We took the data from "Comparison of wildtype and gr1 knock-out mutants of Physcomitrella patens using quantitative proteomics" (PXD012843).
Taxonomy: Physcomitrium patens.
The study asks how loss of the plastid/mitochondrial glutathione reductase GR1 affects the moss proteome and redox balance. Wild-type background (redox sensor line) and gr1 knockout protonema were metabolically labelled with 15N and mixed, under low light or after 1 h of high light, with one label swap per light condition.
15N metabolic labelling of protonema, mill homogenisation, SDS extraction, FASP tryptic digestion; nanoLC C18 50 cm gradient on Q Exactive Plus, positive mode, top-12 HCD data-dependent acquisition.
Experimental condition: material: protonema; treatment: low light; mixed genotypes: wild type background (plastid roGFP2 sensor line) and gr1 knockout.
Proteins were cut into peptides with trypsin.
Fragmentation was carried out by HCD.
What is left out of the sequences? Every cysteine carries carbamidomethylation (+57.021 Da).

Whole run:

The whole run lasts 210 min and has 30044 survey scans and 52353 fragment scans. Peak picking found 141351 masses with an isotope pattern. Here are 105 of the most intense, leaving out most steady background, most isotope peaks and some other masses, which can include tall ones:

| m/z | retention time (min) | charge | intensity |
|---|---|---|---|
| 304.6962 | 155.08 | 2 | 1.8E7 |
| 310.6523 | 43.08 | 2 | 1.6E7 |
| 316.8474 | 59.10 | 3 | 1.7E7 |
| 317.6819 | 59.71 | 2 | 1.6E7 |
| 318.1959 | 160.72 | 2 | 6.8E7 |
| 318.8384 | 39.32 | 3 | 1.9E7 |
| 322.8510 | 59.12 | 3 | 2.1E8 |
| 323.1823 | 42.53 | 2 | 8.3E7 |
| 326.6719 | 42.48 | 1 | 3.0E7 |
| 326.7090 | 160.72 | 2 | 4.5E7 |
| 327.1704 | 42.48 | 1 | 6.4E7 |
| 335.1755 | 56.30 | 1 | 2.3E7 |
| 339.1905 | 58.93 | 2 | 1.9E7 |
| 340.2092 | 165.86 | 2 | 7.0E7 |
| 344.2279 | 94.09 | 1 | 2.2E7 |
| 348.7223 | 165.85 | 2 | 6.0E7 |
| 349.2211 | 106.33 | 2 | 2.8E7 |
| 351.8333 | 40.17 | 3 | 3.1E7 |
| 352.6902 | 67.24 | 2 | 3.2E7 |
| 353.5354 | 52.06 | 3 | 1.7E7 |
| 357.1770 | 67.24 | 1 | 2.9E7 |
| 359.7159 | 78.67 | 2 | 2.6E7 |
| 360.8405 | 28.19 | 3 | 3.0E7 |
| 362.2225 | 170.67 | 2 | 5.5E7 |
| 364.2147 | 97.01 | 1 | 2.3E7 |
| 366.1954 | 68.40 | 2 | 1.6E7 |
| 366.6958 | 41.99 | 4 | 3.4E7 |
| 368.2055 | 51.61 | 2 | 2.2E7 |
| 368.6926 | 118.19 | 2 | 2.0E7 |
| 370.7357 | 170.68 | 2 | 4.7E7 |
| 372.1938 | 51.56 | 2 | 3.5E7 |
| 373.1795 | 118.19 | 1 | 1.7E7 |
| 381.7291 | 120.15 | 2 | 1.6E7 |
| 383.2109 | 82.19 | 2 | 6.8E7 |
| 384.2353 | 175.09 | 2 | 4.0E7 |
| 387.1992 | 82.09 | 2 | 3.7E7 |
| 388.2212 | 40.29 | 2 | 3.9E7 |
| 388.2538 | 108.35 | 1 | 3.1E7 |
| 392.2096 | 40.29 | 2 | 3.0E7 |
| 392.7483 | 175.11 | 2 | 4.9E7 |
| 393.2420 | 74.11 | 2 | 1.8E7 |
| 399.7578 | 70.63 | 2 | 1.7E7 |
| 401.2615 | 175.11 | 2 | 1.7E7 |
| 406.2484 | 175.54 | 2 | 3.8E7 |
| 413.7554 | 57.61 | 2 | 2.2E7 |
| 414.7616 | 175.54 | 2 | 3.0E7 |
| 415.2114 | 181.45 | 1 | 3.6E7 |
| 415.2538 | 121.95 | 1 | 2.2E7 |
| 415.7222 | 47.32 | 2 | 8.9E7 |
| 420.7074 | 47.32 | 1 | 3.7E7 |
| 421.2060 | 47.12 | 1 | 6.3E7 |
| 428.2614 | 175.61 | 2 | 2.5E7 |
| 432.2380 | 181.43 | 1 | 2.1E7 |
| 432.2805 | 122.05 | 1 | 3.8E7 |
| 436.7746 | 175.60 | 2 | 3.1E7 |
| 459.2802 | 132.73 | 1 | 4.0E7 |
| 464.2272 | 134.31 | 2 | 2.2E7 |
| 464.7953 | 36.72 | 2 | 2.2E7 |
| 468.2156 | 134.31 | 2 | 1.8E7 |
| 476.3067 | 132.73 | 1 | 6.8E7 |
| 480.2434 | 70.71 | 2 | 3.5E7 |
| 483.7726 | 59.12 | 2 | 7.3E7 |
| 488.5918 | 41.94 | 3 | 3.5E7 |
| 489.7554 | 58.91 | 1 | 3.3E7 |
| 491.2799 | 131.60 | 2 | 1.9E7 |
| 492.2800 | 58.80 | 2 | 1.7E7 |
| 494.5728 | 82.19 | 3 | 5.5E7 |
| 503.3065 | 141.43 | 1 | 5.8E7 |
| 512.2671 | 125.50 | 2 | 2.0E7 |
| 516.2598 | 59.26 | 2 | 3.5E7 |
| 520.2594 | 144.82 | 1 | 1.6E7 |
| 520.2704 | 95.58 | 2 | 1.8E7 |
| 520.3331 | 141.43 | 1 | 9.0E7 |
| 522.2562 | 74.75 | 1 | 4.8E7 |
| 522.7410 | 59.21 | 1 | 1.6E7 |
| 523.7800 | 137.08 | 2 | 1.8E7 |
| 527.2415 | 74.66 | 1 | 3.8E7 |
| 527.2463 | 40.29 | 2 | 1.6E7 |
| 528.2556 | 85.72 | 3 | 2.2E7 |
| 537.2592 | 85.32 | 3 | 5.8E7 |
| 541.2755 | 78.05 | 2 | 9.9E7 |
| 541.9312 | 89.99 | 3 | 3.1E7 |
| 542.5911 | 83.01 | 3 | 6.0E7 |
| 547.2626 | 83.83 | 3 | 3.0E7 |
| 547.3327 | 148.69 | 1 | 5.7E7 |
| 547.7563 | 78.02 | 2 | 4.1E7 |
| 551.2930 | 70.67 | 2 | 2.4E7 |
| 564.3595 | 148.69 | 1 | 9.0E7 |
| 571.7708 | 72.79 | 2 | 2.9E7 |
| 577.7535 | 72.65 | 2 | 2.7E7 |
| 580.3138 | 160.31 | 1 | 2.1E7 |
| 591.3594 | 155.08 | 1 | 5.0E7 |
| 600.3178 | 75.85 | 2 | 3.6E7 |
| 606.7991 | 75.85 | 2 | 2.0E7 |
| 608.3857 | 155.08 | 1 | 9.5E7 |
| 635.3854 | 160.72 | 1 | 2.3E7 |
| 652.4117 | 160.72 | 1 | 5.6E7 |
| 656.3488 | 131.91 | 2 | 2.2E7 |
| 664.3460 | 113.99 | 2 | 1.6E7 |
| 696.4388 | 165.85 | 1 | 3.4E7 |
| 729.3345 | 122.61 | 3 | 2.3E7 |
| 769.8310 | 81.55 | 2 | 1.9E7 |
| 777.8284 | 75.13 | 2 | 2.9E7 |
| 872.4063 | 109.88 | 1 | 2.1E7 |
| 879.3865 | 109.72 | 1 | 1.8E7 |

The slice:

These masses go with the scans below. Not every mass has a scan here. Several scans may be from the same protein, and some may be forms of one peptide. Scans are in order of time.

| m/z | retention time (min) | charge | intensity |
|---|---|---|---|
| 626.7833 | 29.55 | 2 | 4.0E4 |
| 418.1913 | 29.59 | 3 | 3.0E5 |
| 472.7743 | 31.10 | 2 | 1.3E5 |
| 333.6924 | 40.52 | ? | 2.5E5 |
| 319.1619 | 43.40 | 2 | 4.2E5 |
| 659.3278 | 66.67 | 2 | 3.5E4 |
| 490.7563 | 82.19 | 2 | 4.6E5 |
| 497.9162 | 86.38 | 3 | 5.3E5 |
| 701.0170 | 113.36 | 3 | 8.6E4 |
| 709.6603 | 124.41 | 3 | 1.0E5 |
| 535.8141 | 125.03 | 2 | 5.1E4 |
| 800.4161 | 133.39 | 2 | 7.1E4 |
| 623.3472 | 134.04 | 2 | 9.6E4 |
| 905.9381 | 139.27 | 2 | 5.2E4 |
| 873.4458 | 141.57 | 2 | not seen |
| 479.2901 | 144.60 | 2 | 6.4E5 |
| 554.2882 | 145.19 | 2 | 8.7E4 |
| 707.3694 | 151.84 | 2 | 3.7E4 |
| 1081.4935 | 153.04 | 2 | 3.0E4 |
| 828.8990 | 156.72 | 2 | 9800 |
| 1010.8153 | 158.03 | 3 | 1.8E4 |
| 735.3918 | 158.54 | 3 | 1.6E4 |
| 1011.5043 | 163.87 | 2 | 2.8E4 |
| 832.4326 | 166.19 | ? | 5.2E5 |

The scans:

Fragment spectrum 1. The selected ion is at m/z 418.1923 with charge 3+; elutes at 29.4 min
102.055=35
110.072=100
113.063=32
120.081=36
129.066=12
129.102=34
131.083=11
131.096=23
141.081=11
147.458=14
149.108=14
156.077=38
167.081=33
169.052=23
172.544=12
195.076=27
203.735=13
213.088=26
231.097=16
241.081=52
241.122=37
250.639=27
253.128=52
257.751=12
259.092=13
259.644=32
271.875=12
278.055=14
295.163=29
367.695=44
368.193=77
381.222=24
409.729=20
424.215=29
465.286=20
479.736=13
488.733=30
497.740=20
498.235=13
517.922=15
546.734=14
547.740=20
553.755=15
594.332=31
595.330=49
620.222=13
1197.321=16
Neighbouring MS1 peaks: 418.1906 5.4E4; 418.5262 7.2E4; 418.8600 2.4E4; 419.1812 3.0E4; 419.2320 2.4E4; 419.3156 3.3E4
Ions assigned: 102.055 (a1), 110.072 (imm H), 120.081 (imm F), 156.077 (y1), 231.097 (a2), 241.081 (b2-18), 253.128 (y2), 259.092 (b2), 259.644 (y4^2), 295.163 (y5^2), 381.222 (y3), 424.215 (y7-18^2), 488.733 (y8-18^2), 497.740 (y8^2), 553.755 (y9-17^2)
Peptide call: EEEEFAHKPH
Assignment confidence: confident
From: 30S ribosomal protein S3, chloroplastic (LOC112284237, A9RVF7)

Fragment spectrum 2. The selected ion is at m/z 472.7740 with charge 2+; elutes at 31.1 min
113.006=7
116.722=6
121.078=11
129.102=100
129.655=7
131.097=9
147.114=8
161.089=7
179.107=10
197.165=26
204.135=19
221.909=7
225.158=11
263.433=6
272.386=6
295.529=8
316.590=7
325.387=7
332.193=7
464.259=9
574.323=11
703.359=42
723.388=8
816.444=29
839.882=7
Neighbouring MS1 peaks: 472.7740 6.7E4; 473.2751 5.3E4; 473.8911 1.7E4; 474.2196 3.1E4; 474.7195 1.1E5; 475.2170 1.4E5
Ions assigned: 129.102 (y1-18), 147.114 (y1), 204.135 (y2), 225.158 (b2-17), 332.193 (y3), 464.259 (parent-17^2), 574.323 (y5), 703.359 (y6), 816.444 (y7)
Peptide call: KIEELQGK
Assignment confidence: confident
From: Ubiquitin receptor RAD23 (LOC112274407, A0A7I4C9R7)

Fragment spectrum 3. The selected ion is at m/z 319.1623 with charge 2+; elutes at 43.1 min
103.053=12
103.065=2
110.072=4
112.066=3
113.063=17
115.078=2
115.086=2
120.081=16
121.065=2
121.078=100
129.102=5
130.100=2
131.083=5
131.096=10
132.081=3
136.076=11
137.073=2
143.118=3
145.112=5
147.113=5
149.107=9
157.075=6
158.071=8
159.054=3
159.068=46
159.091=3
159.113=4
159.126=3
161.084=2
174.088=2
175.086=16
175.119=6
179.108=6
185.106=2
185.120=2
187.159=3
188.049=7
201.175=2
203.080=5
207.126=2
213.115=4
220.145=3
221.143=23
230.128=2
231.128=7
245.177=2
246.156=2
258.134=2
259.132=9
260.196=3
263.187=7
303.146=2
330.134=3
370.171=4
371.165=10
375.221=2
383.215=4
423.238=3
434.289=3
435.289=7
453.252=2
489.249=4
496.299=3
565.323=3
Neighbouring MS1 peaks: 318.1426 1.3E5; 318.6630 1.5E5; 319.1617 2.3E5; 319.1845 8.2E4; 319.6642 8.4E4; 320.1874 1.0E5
Ions assigned: none made
Peptide call: no confident match

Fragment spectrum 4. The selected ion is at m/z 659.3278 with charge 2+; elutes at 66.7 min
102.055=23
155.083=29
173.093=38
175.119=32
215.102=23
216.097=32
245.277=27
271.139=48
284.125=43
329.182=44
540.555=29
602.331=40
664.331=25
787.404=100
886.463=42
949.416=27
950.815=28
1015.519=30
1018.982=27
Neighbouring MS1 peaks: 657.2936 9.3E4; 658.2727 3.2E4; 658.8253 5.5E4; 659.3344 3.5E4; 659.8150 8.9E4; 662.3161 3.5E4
Ions assigned: none made
Peptide call: no confident match

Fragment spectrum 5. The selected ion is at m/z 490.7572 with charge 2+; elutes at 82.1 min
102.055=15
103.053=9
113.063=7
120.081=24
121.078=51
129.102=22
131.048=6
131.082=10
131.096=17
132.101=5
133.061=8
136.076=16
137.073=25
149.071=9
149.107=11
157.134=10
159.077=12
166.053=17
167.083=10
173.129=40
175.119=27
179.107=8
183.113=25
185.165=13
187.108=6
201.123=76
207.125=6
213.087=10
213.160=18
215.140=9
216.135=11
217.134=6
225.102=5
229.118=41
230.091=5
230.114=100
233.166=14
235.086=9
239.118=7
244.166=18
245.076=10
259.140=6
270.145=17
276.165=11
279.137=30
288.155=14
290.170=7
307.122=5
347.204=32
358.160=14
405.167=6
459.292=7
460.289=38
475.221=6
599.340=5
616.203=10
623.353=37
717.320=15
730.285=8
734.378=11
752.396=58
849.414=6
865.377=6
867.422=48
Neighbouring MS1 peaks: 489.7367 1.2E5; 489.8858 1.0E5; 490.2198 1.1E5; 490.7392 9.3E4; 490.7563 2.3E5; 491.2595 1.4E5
Ions assigned: 102.055 (imm E), 136.076 (imm Y), 175.119 (y1), 201.123 (a2), 229.118 (b2), 259.140 (y2-17), 276.165 (y2), 347.204 (y3), 358.160 (b3), 460.289 (y4), 623.353 (y5), 734.378 (y6-18), 752.396 (y6), 849.414 (y7-18), 867.422 (y7)
Peptide call: LDEYLATR
Assignment confidence: confident
From: Translation elongation factor EF1B beta/delta subunit guanine nucleotide exchange domain-containing protein (LOC112287604, A9T0G3)

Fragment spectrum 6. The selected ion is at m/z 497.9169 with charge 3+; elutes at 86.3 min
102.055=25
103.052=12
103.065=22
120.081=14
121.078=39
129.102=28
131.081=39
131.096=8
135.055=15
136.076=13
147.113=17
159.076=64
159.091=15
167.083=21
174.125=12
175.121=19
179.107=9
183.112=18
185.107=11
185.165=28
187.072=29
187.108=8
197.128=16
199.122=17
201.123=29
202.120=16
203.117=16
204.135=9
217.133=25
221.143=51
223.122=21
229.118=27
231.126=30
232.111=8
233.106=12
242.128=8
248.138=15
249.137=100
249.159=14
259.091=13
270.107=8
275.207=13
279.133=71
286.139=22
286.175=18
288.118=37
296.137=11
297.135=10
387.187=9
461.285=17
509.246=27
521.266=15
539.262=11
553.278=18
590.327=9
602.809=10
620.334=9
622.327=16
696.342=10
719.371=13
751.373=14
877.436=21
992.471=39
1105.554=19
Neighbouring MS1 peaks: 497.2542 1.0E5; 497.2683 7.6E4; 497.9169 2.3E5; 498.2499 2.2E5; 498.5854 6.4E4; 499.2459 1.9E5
Ions assigned: 102.055 (imm E), 129.102 (y1-18), 131.081 (a2), 147.113 (y1), 159.076 (b2), 159.091 (imm W), 270.107 (b3-18), 275.207 (y2), 286.139 (int GEV), 288.118 (b3), 387.187 (b4), 461.285 (y3), 553.278 (y9^2), 590.327 (y4), 602.809 (y10^2), 719.371 (y5), 877.436 (y7), 992.471 (y8), 1105.554 (y9)
Peptide call: TGEVIDSAEEWKK
Assignment confidence: confident
From: KOW domain-containing protein (LOC112286613, A0A2K1K2M0)

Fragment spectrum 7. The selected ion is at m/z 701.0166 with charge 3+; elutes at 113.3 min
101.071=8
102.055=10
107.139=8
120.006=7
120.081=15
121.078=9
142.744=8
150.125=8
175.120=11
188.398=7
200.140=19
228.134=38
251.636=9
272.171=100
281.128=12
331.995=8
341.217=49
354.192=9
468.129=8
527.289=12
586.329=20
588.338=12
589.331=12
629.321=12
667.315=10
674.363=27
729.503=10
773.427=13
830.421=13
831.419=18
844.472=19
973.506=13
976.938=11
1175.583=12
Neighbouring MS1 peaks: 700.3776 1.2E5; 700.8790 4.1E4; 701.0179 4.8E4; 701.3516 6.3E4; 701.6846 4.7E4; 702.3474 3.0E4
Ions assigned: 101.071 (imm Q), 102.055 (imm E), 120.081 (imm F), 175.120 (y1), 272.171 (y2), 527.289 (b4), 629.321 (y5), 674.363 (b5), 773.427 (b6), 844.472 (b7), 973.506 (b8)
Peptide call: RLEQFVAEQQNEIEDPR
Assignment confidence: confident
From: GYF domain-containing protein (LOC112289848, A0A2K1LBS8)

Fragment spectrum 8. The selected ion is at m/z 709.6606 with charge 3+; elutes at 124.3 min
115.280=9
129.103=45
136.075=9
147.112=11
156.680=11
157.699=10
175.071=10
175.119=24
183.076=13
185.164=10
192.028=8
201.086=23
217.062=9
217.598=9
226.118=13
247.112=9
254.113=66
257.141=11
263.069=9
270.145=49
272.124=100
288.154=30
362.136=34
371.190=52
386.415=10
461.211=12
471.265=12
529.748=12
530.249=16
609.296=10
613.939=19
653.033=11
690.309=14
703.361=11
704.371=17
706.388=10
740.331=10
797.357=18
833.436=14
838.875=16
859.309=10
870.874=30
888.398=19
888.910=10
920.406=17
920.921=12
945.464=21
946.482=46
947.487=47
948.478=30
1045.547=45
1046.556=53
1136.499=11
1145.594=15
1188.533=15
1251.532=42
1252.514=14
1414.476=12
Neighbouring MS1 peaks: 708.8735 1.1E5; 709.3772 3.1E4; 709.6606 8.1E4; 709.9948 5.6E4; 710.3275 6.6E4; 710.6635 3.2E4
Ions assigned: 129.103 (y1-18), 147.112 (y1), 175.071 (b2), 270.145 (b3-18), 288.154 (b3), 609.296 (y5), 613.939 (y15^3), 690.309 (y11^2), 797.357 (y13^2), 838.875 (y14-64^2), 870.874 (y14^2), 920.406 (y15^2), 1251.532 (y10)
Peptide call: SSIVM(+15.99)DVKPWDDETDM(+15.99)VK
Assignment confidence: probable
From: Translation elongation factor EF1B beta/delta subunit guanine nucleotide exchange domain-containing protein (LOC112287604, A9T0G3)

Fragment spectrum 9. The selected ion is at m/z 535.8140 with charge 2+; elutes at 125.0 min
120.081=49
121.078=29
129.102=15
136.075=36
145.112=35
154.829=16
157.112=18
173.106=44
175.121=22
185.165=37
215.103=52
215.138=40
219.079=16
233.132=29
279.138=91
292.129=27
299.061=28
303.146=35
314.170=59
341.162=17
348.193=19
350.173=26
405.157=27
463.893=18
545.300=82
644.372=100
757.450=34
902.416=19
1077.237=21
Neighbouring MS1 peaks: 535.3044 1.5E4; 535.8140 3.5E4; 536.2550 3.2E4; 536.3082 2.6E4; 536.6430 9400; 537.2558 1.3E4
Ions assigned: 175.121 (y1), 215.103 (b2), 314.170 (b3), 545.300 (y5), 644.372 (y6), 757.450 (y7)
Peptide call: VDVIVGIEAR
Assignment confidence: confident
From: adenine phosphoribosyltransferase (LOC112285734, Q45RT2)

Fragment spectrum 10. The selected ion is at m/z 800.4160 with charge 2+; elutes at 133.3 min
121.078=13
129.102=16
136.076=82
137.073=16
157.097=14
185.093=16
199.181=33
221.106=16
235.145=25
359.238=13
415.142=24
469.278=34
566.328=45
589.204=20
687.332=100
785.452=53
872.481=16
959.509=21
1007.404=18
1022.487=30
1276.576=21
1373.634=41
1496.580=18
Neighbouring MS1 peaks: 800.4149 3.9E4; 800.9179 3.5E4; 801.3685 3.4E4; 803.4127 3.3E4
Ions assigned: 157.097 (int PS-28), 185.093 (int PS), 199.181 (a2), 359.238 (y3), 415.142 (int PSDD), 589.204 (int PSDDSS), 687.332 (y13^2), 785.452 (y7), 872.481 (y8), 959.509 (y9), 1276.576 (y12), 1373.634 (y13)
Peptide call: LIPSDDSSPELSALR
Assignment confidence: probable
From: Sec16 Sec23-binding domain-containing protein (LOC112283956, A0A2K1LA85)

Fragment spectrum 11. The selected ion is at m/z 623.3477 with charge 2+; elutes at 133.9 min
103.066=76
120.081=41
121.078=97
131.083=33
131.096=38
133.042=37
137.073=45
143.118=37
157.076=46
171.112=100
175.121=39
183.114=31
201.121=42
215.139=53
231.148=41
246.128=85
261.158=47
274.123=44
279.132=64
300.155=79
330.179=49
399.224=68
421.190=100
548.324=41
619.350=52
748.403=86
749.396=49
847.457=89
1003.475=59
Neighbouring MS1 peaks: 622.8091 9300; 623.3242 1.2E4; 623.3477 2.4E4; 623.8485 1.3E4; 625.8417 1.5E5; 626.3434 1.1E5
Ions assigned: 143.118 (a2), 171.112 (b2), 279.132 (y2), 300.155 (b3), 399.224 (b4), 548.324 (y4), 619.350 (y5), 748.403 (y6), 847.457 (y7)
Peptide call: VAEVVEALRPY
Assignment confidence: confident
From: FAD-binding PCMH-type domain-containing protein (LOC112290963, A0A2K1JIL7)

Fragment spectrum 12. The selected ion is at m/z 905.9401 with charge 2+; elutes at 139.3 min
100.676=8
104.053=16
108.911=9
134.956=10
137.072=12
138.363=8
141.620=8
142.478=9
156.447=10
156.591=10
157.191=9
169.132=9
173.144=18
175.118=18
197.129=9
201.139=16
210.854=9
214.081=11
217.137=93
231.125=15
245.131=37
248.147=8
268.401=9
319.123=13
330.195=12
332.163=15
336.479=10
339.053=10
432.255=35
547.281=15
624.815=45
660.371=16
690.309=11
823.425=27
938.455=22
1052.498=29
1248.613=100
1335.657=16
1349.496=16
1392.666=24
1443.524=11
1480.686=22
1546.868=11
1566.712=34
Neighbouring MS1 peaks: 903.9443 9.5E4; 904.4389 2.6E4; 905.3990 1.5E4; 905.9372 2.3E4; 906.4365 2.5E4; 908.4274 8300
Ions assigned: 104.053 (imm M), 169.132 (int PV-28), 175.118 (y1), 197.129 (int PV), 217.137 (a2), 245.131 (b2), 319.123 (int SSGS), 332.163 (b3), 432.255 (y4), 547.281 (y5), 624.815 (y11^2), 660.371 (y6), 823.425 (y7), 938.455 (y8), 1052.498 (y9), 1248.613 (y11), 1335.657 (y12), 1392.666 (y13), 1566.712 (y15)
Peptide call: MISSGSPVNDYIDSAVR
Assignment confidence: confident
From: 30S ribosomal protein S3, chloroplastic (LOC112284237, A9RVF7)

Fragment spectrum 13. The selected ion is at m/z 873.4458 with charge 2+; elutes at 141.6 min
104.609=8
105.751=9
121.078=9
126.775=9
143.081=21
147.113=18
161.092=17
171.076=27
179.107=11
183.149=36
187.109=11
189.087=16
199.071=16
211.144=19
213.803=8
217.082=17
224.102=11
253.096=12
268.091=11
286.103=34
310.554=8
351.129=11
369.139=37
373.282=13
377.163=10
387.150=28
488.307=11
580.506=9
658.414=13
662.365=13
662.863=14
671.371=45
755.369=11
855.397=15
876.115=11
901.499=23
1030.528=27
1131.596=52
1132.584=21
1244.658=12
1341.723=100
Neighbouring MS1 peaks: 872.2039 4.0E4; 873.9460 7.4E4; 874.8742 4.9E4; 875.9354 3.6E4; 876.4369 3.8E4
Ions assigned: 147.113 (y1), 183.149 (int PL-28), 189.087 (a2), 199.071 (b2-18), 211.144 (int PL), 217.082 (b2), 286.103 (b3-18), 373.282 (y3), 387.150 (b4-18), 488.307 (y4), 658.414 (y6), 662.365 (y12-18^2), 662.863 (y12-17^2), 671.371 (y12^2), 901.499 (y8), 1030.528 (y9), 1131.596 (y10), 1244.658 (y11), 1341.723 (y12)
Peptide call: ESSTPLTENEAVDLIK
Assignment confidence: confident
From: Proteasome subunit beta (LOC112292984, A0A2K1J8Z5)

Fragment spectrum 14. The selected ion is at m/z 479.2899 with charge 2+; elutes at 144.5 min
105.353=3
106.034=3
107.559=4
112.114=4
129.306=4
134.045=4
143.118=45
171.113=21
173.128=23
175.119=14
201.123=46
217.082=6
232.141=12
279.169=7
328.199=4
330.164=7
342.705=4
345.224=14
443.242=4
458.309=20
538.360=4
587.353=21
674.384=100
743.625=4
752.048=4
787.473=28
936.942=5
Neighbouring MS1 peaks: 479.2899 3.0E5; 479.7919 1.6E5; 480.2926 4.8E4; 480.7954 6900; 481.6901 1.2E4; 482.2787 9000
Ions assigned: 143.118 (a2), 171.113 (b2), 173.128 (int IS-28), 175.119 (y1), 201.123 (int IS), 217.082 (int SE), 232.141 (y2), 328.199 (y3-17), 330.164 (int ISE), 345.224 (y3), 458.309 (y4), 587.353 (y5), 674.384 (y6), 787.473 (y7)
Peptide call: GLISEIIGR
Assignment confidence: confident
From: Nucleoside diphosphate kinase (LOC112278538, A0A2K1IAV3)

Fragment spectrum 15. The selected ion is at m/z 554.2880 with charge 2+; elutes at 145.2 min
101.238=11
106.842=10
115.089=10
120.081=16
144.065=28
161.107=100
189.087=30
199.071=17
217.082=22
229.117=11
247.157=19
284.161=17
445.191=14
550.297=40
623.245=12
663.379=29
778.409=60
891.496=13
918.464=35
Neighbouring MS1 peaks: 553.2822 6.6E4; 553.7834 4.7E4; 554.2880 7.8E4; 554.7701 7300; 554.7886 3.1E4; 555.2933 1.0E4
Ions assigned: 120.081 (imm F), 189.087 (a2), 199.071 (b2-18), 217.082 (b2), 229.117 (int ID), 445.191 (b4), 550.297 (y4), 663.379 (y5), 778.409 (y6), 891.496 (y7)
Peptide call: DTIDIFVER
Assignment confidence: confident
From: adenine phosphoribosyltransferase (LOC112285734, Q45RT2)

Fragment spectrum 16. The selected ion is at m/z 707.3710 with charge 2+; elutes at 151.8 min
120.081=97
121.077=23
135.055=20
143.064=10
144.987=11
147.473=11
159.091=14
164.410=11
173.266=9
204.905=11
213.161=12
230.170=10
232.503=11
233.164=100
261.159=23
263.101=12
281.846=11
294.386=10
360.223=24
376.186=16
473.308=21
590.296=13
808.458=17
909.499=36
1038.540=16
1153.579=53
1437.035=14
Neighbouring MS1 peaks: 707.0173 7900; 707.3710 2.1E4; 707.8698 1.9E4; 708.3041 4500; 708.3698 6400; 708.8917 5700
Ions assigned: 120.081 (imm F), 233.164 (a2), 261.159 (b2), 263.101 (int FD), 360.223 (y4), 376.186 (b3), 473.308 (y5), 808.458 (y8), 909.499 (y9), 1038.540 (y10), 1153.579 (y11)
Peptide call: LFDETSTFLGGVK
Assignment confidence: confident
From: Sec16 Sec23-binding domain-containing protein (LOC112283956, A0A2K1LA85)

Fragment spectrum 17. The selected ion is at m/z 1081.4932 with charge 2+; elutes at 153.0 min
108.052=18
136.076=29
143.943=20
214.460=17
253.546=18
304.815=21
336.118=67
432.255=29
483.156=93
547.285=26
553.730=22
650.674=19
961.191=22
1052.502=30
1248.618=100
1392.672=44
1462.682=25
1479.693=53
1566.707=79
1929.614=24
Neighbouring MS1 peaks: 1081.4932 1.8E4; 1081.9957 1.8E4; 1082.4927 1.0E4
Relative to scan 12, this peptide measures about 351.11 Da heavier. Shared peaks include scan 12's y4, y5, y9, y11 and y13.
Ions assigned: 136.076 (imm Y), 336.118 (b3), 432.255 (y4), 483.156 (b4), 547.285 (y5), 1052.502 (y9), 1248.618 (y11), 1392.672 (y13), 1462.682 (y14-17), 1479.693 (y14)
Peptide call: DGYM(+15.99)ISSGSPVNDYIDSAVR
Assignment confidence: probable
From: 30S ribosomal protein S3, chloroplastic (LOC112284237, A9RVF7)

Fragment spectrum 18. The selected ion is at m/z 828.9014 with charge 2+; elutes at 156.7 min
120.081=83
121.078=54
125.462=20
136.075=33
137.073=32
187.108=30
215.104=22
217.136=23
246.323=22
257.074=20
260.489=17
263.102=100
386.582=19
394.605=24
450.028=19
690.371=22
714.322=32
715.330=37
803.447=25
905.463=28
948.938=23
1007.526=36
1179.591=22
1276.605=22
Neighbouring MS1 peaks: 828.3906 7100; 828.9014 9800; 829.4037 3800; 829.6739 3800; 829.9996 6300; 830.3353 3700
Ions assigned: 120.081 (imm F), 187.108 (int DV-28), 215.104 (int DV), 263.102 (b2), 690.371 (y6), 803.447 (y7), 1007.526 (y9), 1179.591 (y11), 1276.605 (y12-18)
Peptide call: FDVDGDGFITAEELK as its M+1 isotope
Assignment confidence: probable
From: non-specific serine/threonine protein kinase (LOC112292599, A9SIW9)

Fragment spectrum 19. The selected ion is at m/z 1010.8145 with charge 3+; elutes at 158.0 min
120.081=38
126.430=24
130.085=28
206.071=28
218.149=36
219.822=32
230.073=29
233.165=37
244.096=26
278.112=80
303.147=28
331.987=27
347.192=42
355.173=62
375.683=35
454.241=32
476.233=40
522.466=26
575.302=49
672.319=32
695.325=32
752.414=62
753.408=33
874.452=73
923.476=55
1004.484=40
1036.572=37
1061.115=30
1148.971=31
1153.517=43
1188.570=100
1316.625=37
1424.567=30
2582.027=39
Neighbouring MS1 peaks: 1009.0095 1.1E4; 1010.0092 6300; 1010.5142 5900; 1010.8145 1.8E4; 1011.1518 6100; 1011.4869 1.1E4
Ions assigned: 130.085 (y1-17), 218.149 (y2), 278.112 (b3), 347.192 (y3), 476.233 (y4), 575.302 (y5), 874.452 (y8), 1153.517 (b12), 1188.570 (y11)
Peptide call: GYGAPYAYGPGVGSTTTELGQEADIVEEAK
Assignment confidence: probable
From: Uncharacterized protein (LOC112276016, A0A2K1IIY7)

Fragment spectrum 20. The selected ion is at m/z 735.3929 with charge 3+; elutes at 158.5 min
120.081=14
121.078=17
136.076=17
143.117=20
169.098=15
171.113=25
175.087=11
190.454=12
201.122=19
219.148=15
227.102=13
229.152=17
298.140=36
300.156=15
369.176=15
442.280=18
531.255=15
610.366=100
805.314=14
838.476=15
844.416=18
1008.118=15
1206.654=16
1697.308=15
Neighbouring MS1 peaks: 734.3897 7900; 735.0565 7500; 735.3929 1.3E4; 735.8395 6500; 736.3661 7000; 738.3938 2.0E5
Ions assigned: 136.076 (imm Y), 143.117 (a2), 169.098 (int PA), 171.113 (b2), 227.102 (int PE), 298.140 (int PEA), 300.156 (b3), 369.176 (int PEAA), 442.280 (y4), 610.366 (y6), 838.476 (y8), 1206.654 (y12)
Peptide call: AVEYLYSGIPEAAEVPAPVAR as its M+2 isotope
Assignment confidence: probable
From: Ubiquitin receptor RAD23 (LOC112274407, A0A7I4C9R7)

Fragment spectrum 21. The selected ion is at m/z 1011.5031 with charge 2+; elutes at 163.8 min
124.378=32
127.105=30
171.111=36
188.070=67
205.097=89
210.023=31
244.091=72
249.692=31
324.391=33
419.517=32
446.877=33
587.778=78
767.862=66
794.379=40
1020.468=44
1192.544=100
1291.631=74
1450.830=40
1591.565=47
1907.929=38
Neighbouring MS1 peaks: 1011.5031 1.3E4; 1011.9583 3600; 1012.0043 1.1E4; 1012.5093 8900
Ions assigned: 205.097 (y1), 244.091 (int NE), 587.778 (b12-18^2), 767.862 (b15^2), 794.379 (b8), 1020.468 (b10), 1192.544 (b12), 1291.631 (b13), 1907.929 (y18)
Peptide call: NIIHGSDGPETAVNEIGLW
Assignment confidence: probable
From: Nucleoside diphosphate kinase (LOC112278538, A0A2K1IAV3)

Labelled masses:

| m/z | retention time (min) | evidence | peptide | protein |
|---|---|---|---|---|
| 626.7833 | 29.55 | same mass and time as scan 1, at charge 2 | EEEEFAHKPH | 30S ribosomal protein S3, chloroplastic (A9RVF7) |
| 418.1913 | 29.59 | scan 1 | EEEEFAHKPH | 30S ribosomal protein S3, chloroplastic (A9RVF7) |
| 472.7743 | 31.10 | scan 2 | KIEELQGK | Ubiquitin receptor RAD23 (A0A7I4C9R7) |
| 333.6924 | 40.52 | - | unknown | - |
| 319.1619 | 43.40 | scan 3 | unknown | - |
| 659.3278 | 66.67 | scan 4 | unknown | - |
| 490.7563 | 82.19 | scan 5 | LDEYLATR | Translation elongation factor EF1B beta/delta subunit guanine nucleotide exchange domain-containing protein (A9T0G3) |
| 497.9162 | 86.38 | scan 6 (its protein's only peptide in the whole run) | TGEVIDSAEEWKK | KOW domain-containing protein (A0A2K1K2M0) (rests on one peptide) |
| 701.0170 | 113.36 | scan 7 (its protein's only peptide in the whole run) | RLEQFVAEQQNEIEDPR | GYF domain-containing protein (A0A2K1LBS8) (rests on one peptide) |
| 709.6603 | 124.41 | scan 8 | SSIVM(+15.99)DVKPWDDETDM(+15.99)VK | Translation elongation factor EF1B beta/delta subunit guanine nucleotide exchange domain-containing protein (A9T0G3) |
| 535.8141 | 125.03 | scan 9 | VDVIVGIEAR | adenine phosphoribosyltransferase (Q45RT2) |
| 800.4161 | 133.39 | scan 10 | LIPSDDSSPELSALR | Sec16 Sec23-binding domain-containing protein (A0A2K1LA85) |
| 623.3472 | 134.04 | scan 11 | VAEVVEALRPY | FAD-binding PCMH-type domain-containing protein (A0A2K1JIL7) |
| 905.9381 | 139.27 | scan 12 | MISSGSPVNDYIDSAVR | 30S ribosomal protein S3, chloroplastic (A9RVF7) |
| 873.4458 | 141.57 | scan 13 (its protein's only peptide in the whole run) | ESSTPLTENEAVDLIK | Proteasome subunit beta (A0A2K1J8Z5) (rests on one peptide) |
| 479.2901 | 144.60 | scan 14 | GLISEIIGR | Nucleoside diphosphate kinase (A0A2K1IAV3) |
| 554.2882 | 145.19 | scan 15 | DTIDIFVER | adenine phosphoribosyltransferase (Q45RT2) |
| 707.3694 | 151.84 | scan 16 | LFDETSTFLGGVK | Sec16 Sec23-binding domain-containing protein (A0A2K1LA85) |
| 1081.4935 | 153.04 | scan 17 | DGYM(+15.99)ISSGSPVNDYIDSAVR | 30S ribosomal protein S3, chloroplastic (A9RVF7) |
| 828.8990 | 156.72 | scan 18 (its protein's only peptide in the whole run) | FDVDGDGFITAEELK as its M+1 isotope | non-specific serine/threonine protein kinase (A9SIW9) (rests on one peptide) |
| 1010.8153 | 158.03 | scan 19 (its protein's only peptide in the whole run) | GYGAPYAYGPGVGSTTTELGQEADIVEEAK | Uncharacterized protein (A0A2K1IIY7) (rests on one peptide) |
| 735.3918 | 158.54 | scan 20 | AVEYLYSGIPEAAEVPAPVAR as its M+2 isotope | Ubiquitin receptor RAD23 (A0A7I4C9R7) |
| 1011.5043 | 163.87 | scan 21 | NIIHGSDGPETAVNEIGLW | Nucleoside diphosphate kinase (A0A2K1IAV3) |
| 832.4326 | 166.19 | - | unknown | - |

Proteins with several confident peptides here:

- Scans 1, 12 and 17: 3 peptides of 30S ribosomal protein S3, chloroplastic (LOC112284237, A9RVF7). These scans cover residues 154-173 and 215-224 of its 230 residues.
- Scans 2 and 20: 2 peptides of Ubiquitin receptor RAD23 (LOC112274407, A0A7I4C9R7). These scans cover residues 29-36 and 190-210 of its 393 residues.
- Scans 5 and 8: 2 peptides of Translation elongation factor EF1B beta/delta subunit guanine nucleotide exchange domain-containing protein (LOC112287604, A9T0G3). These scans cover residues 16-23 and 148-165 of its 236 residues.
- Scans 9 and 15: 2 peptides of adenine phosphoribosyltransferase (LOC112285734, Q45RT2). These scans cover residues 46-54 and 60-69 of its 184 residues.
- Scans 10 and 16: 2 peptides of Sec16 Sec23-binding domain-containing protein (LOC112283956, A0A2K1LA85). These scans cover residues 783-797 and 1070-1082 of its 1166 residues.
- Scans 14 and 21: 2 peptides of Nucleoside diphosphate kinase (LOC112278538, A0A2K1IAV3). These scans cover residues 100-108 and 196-214 of its 233 residues.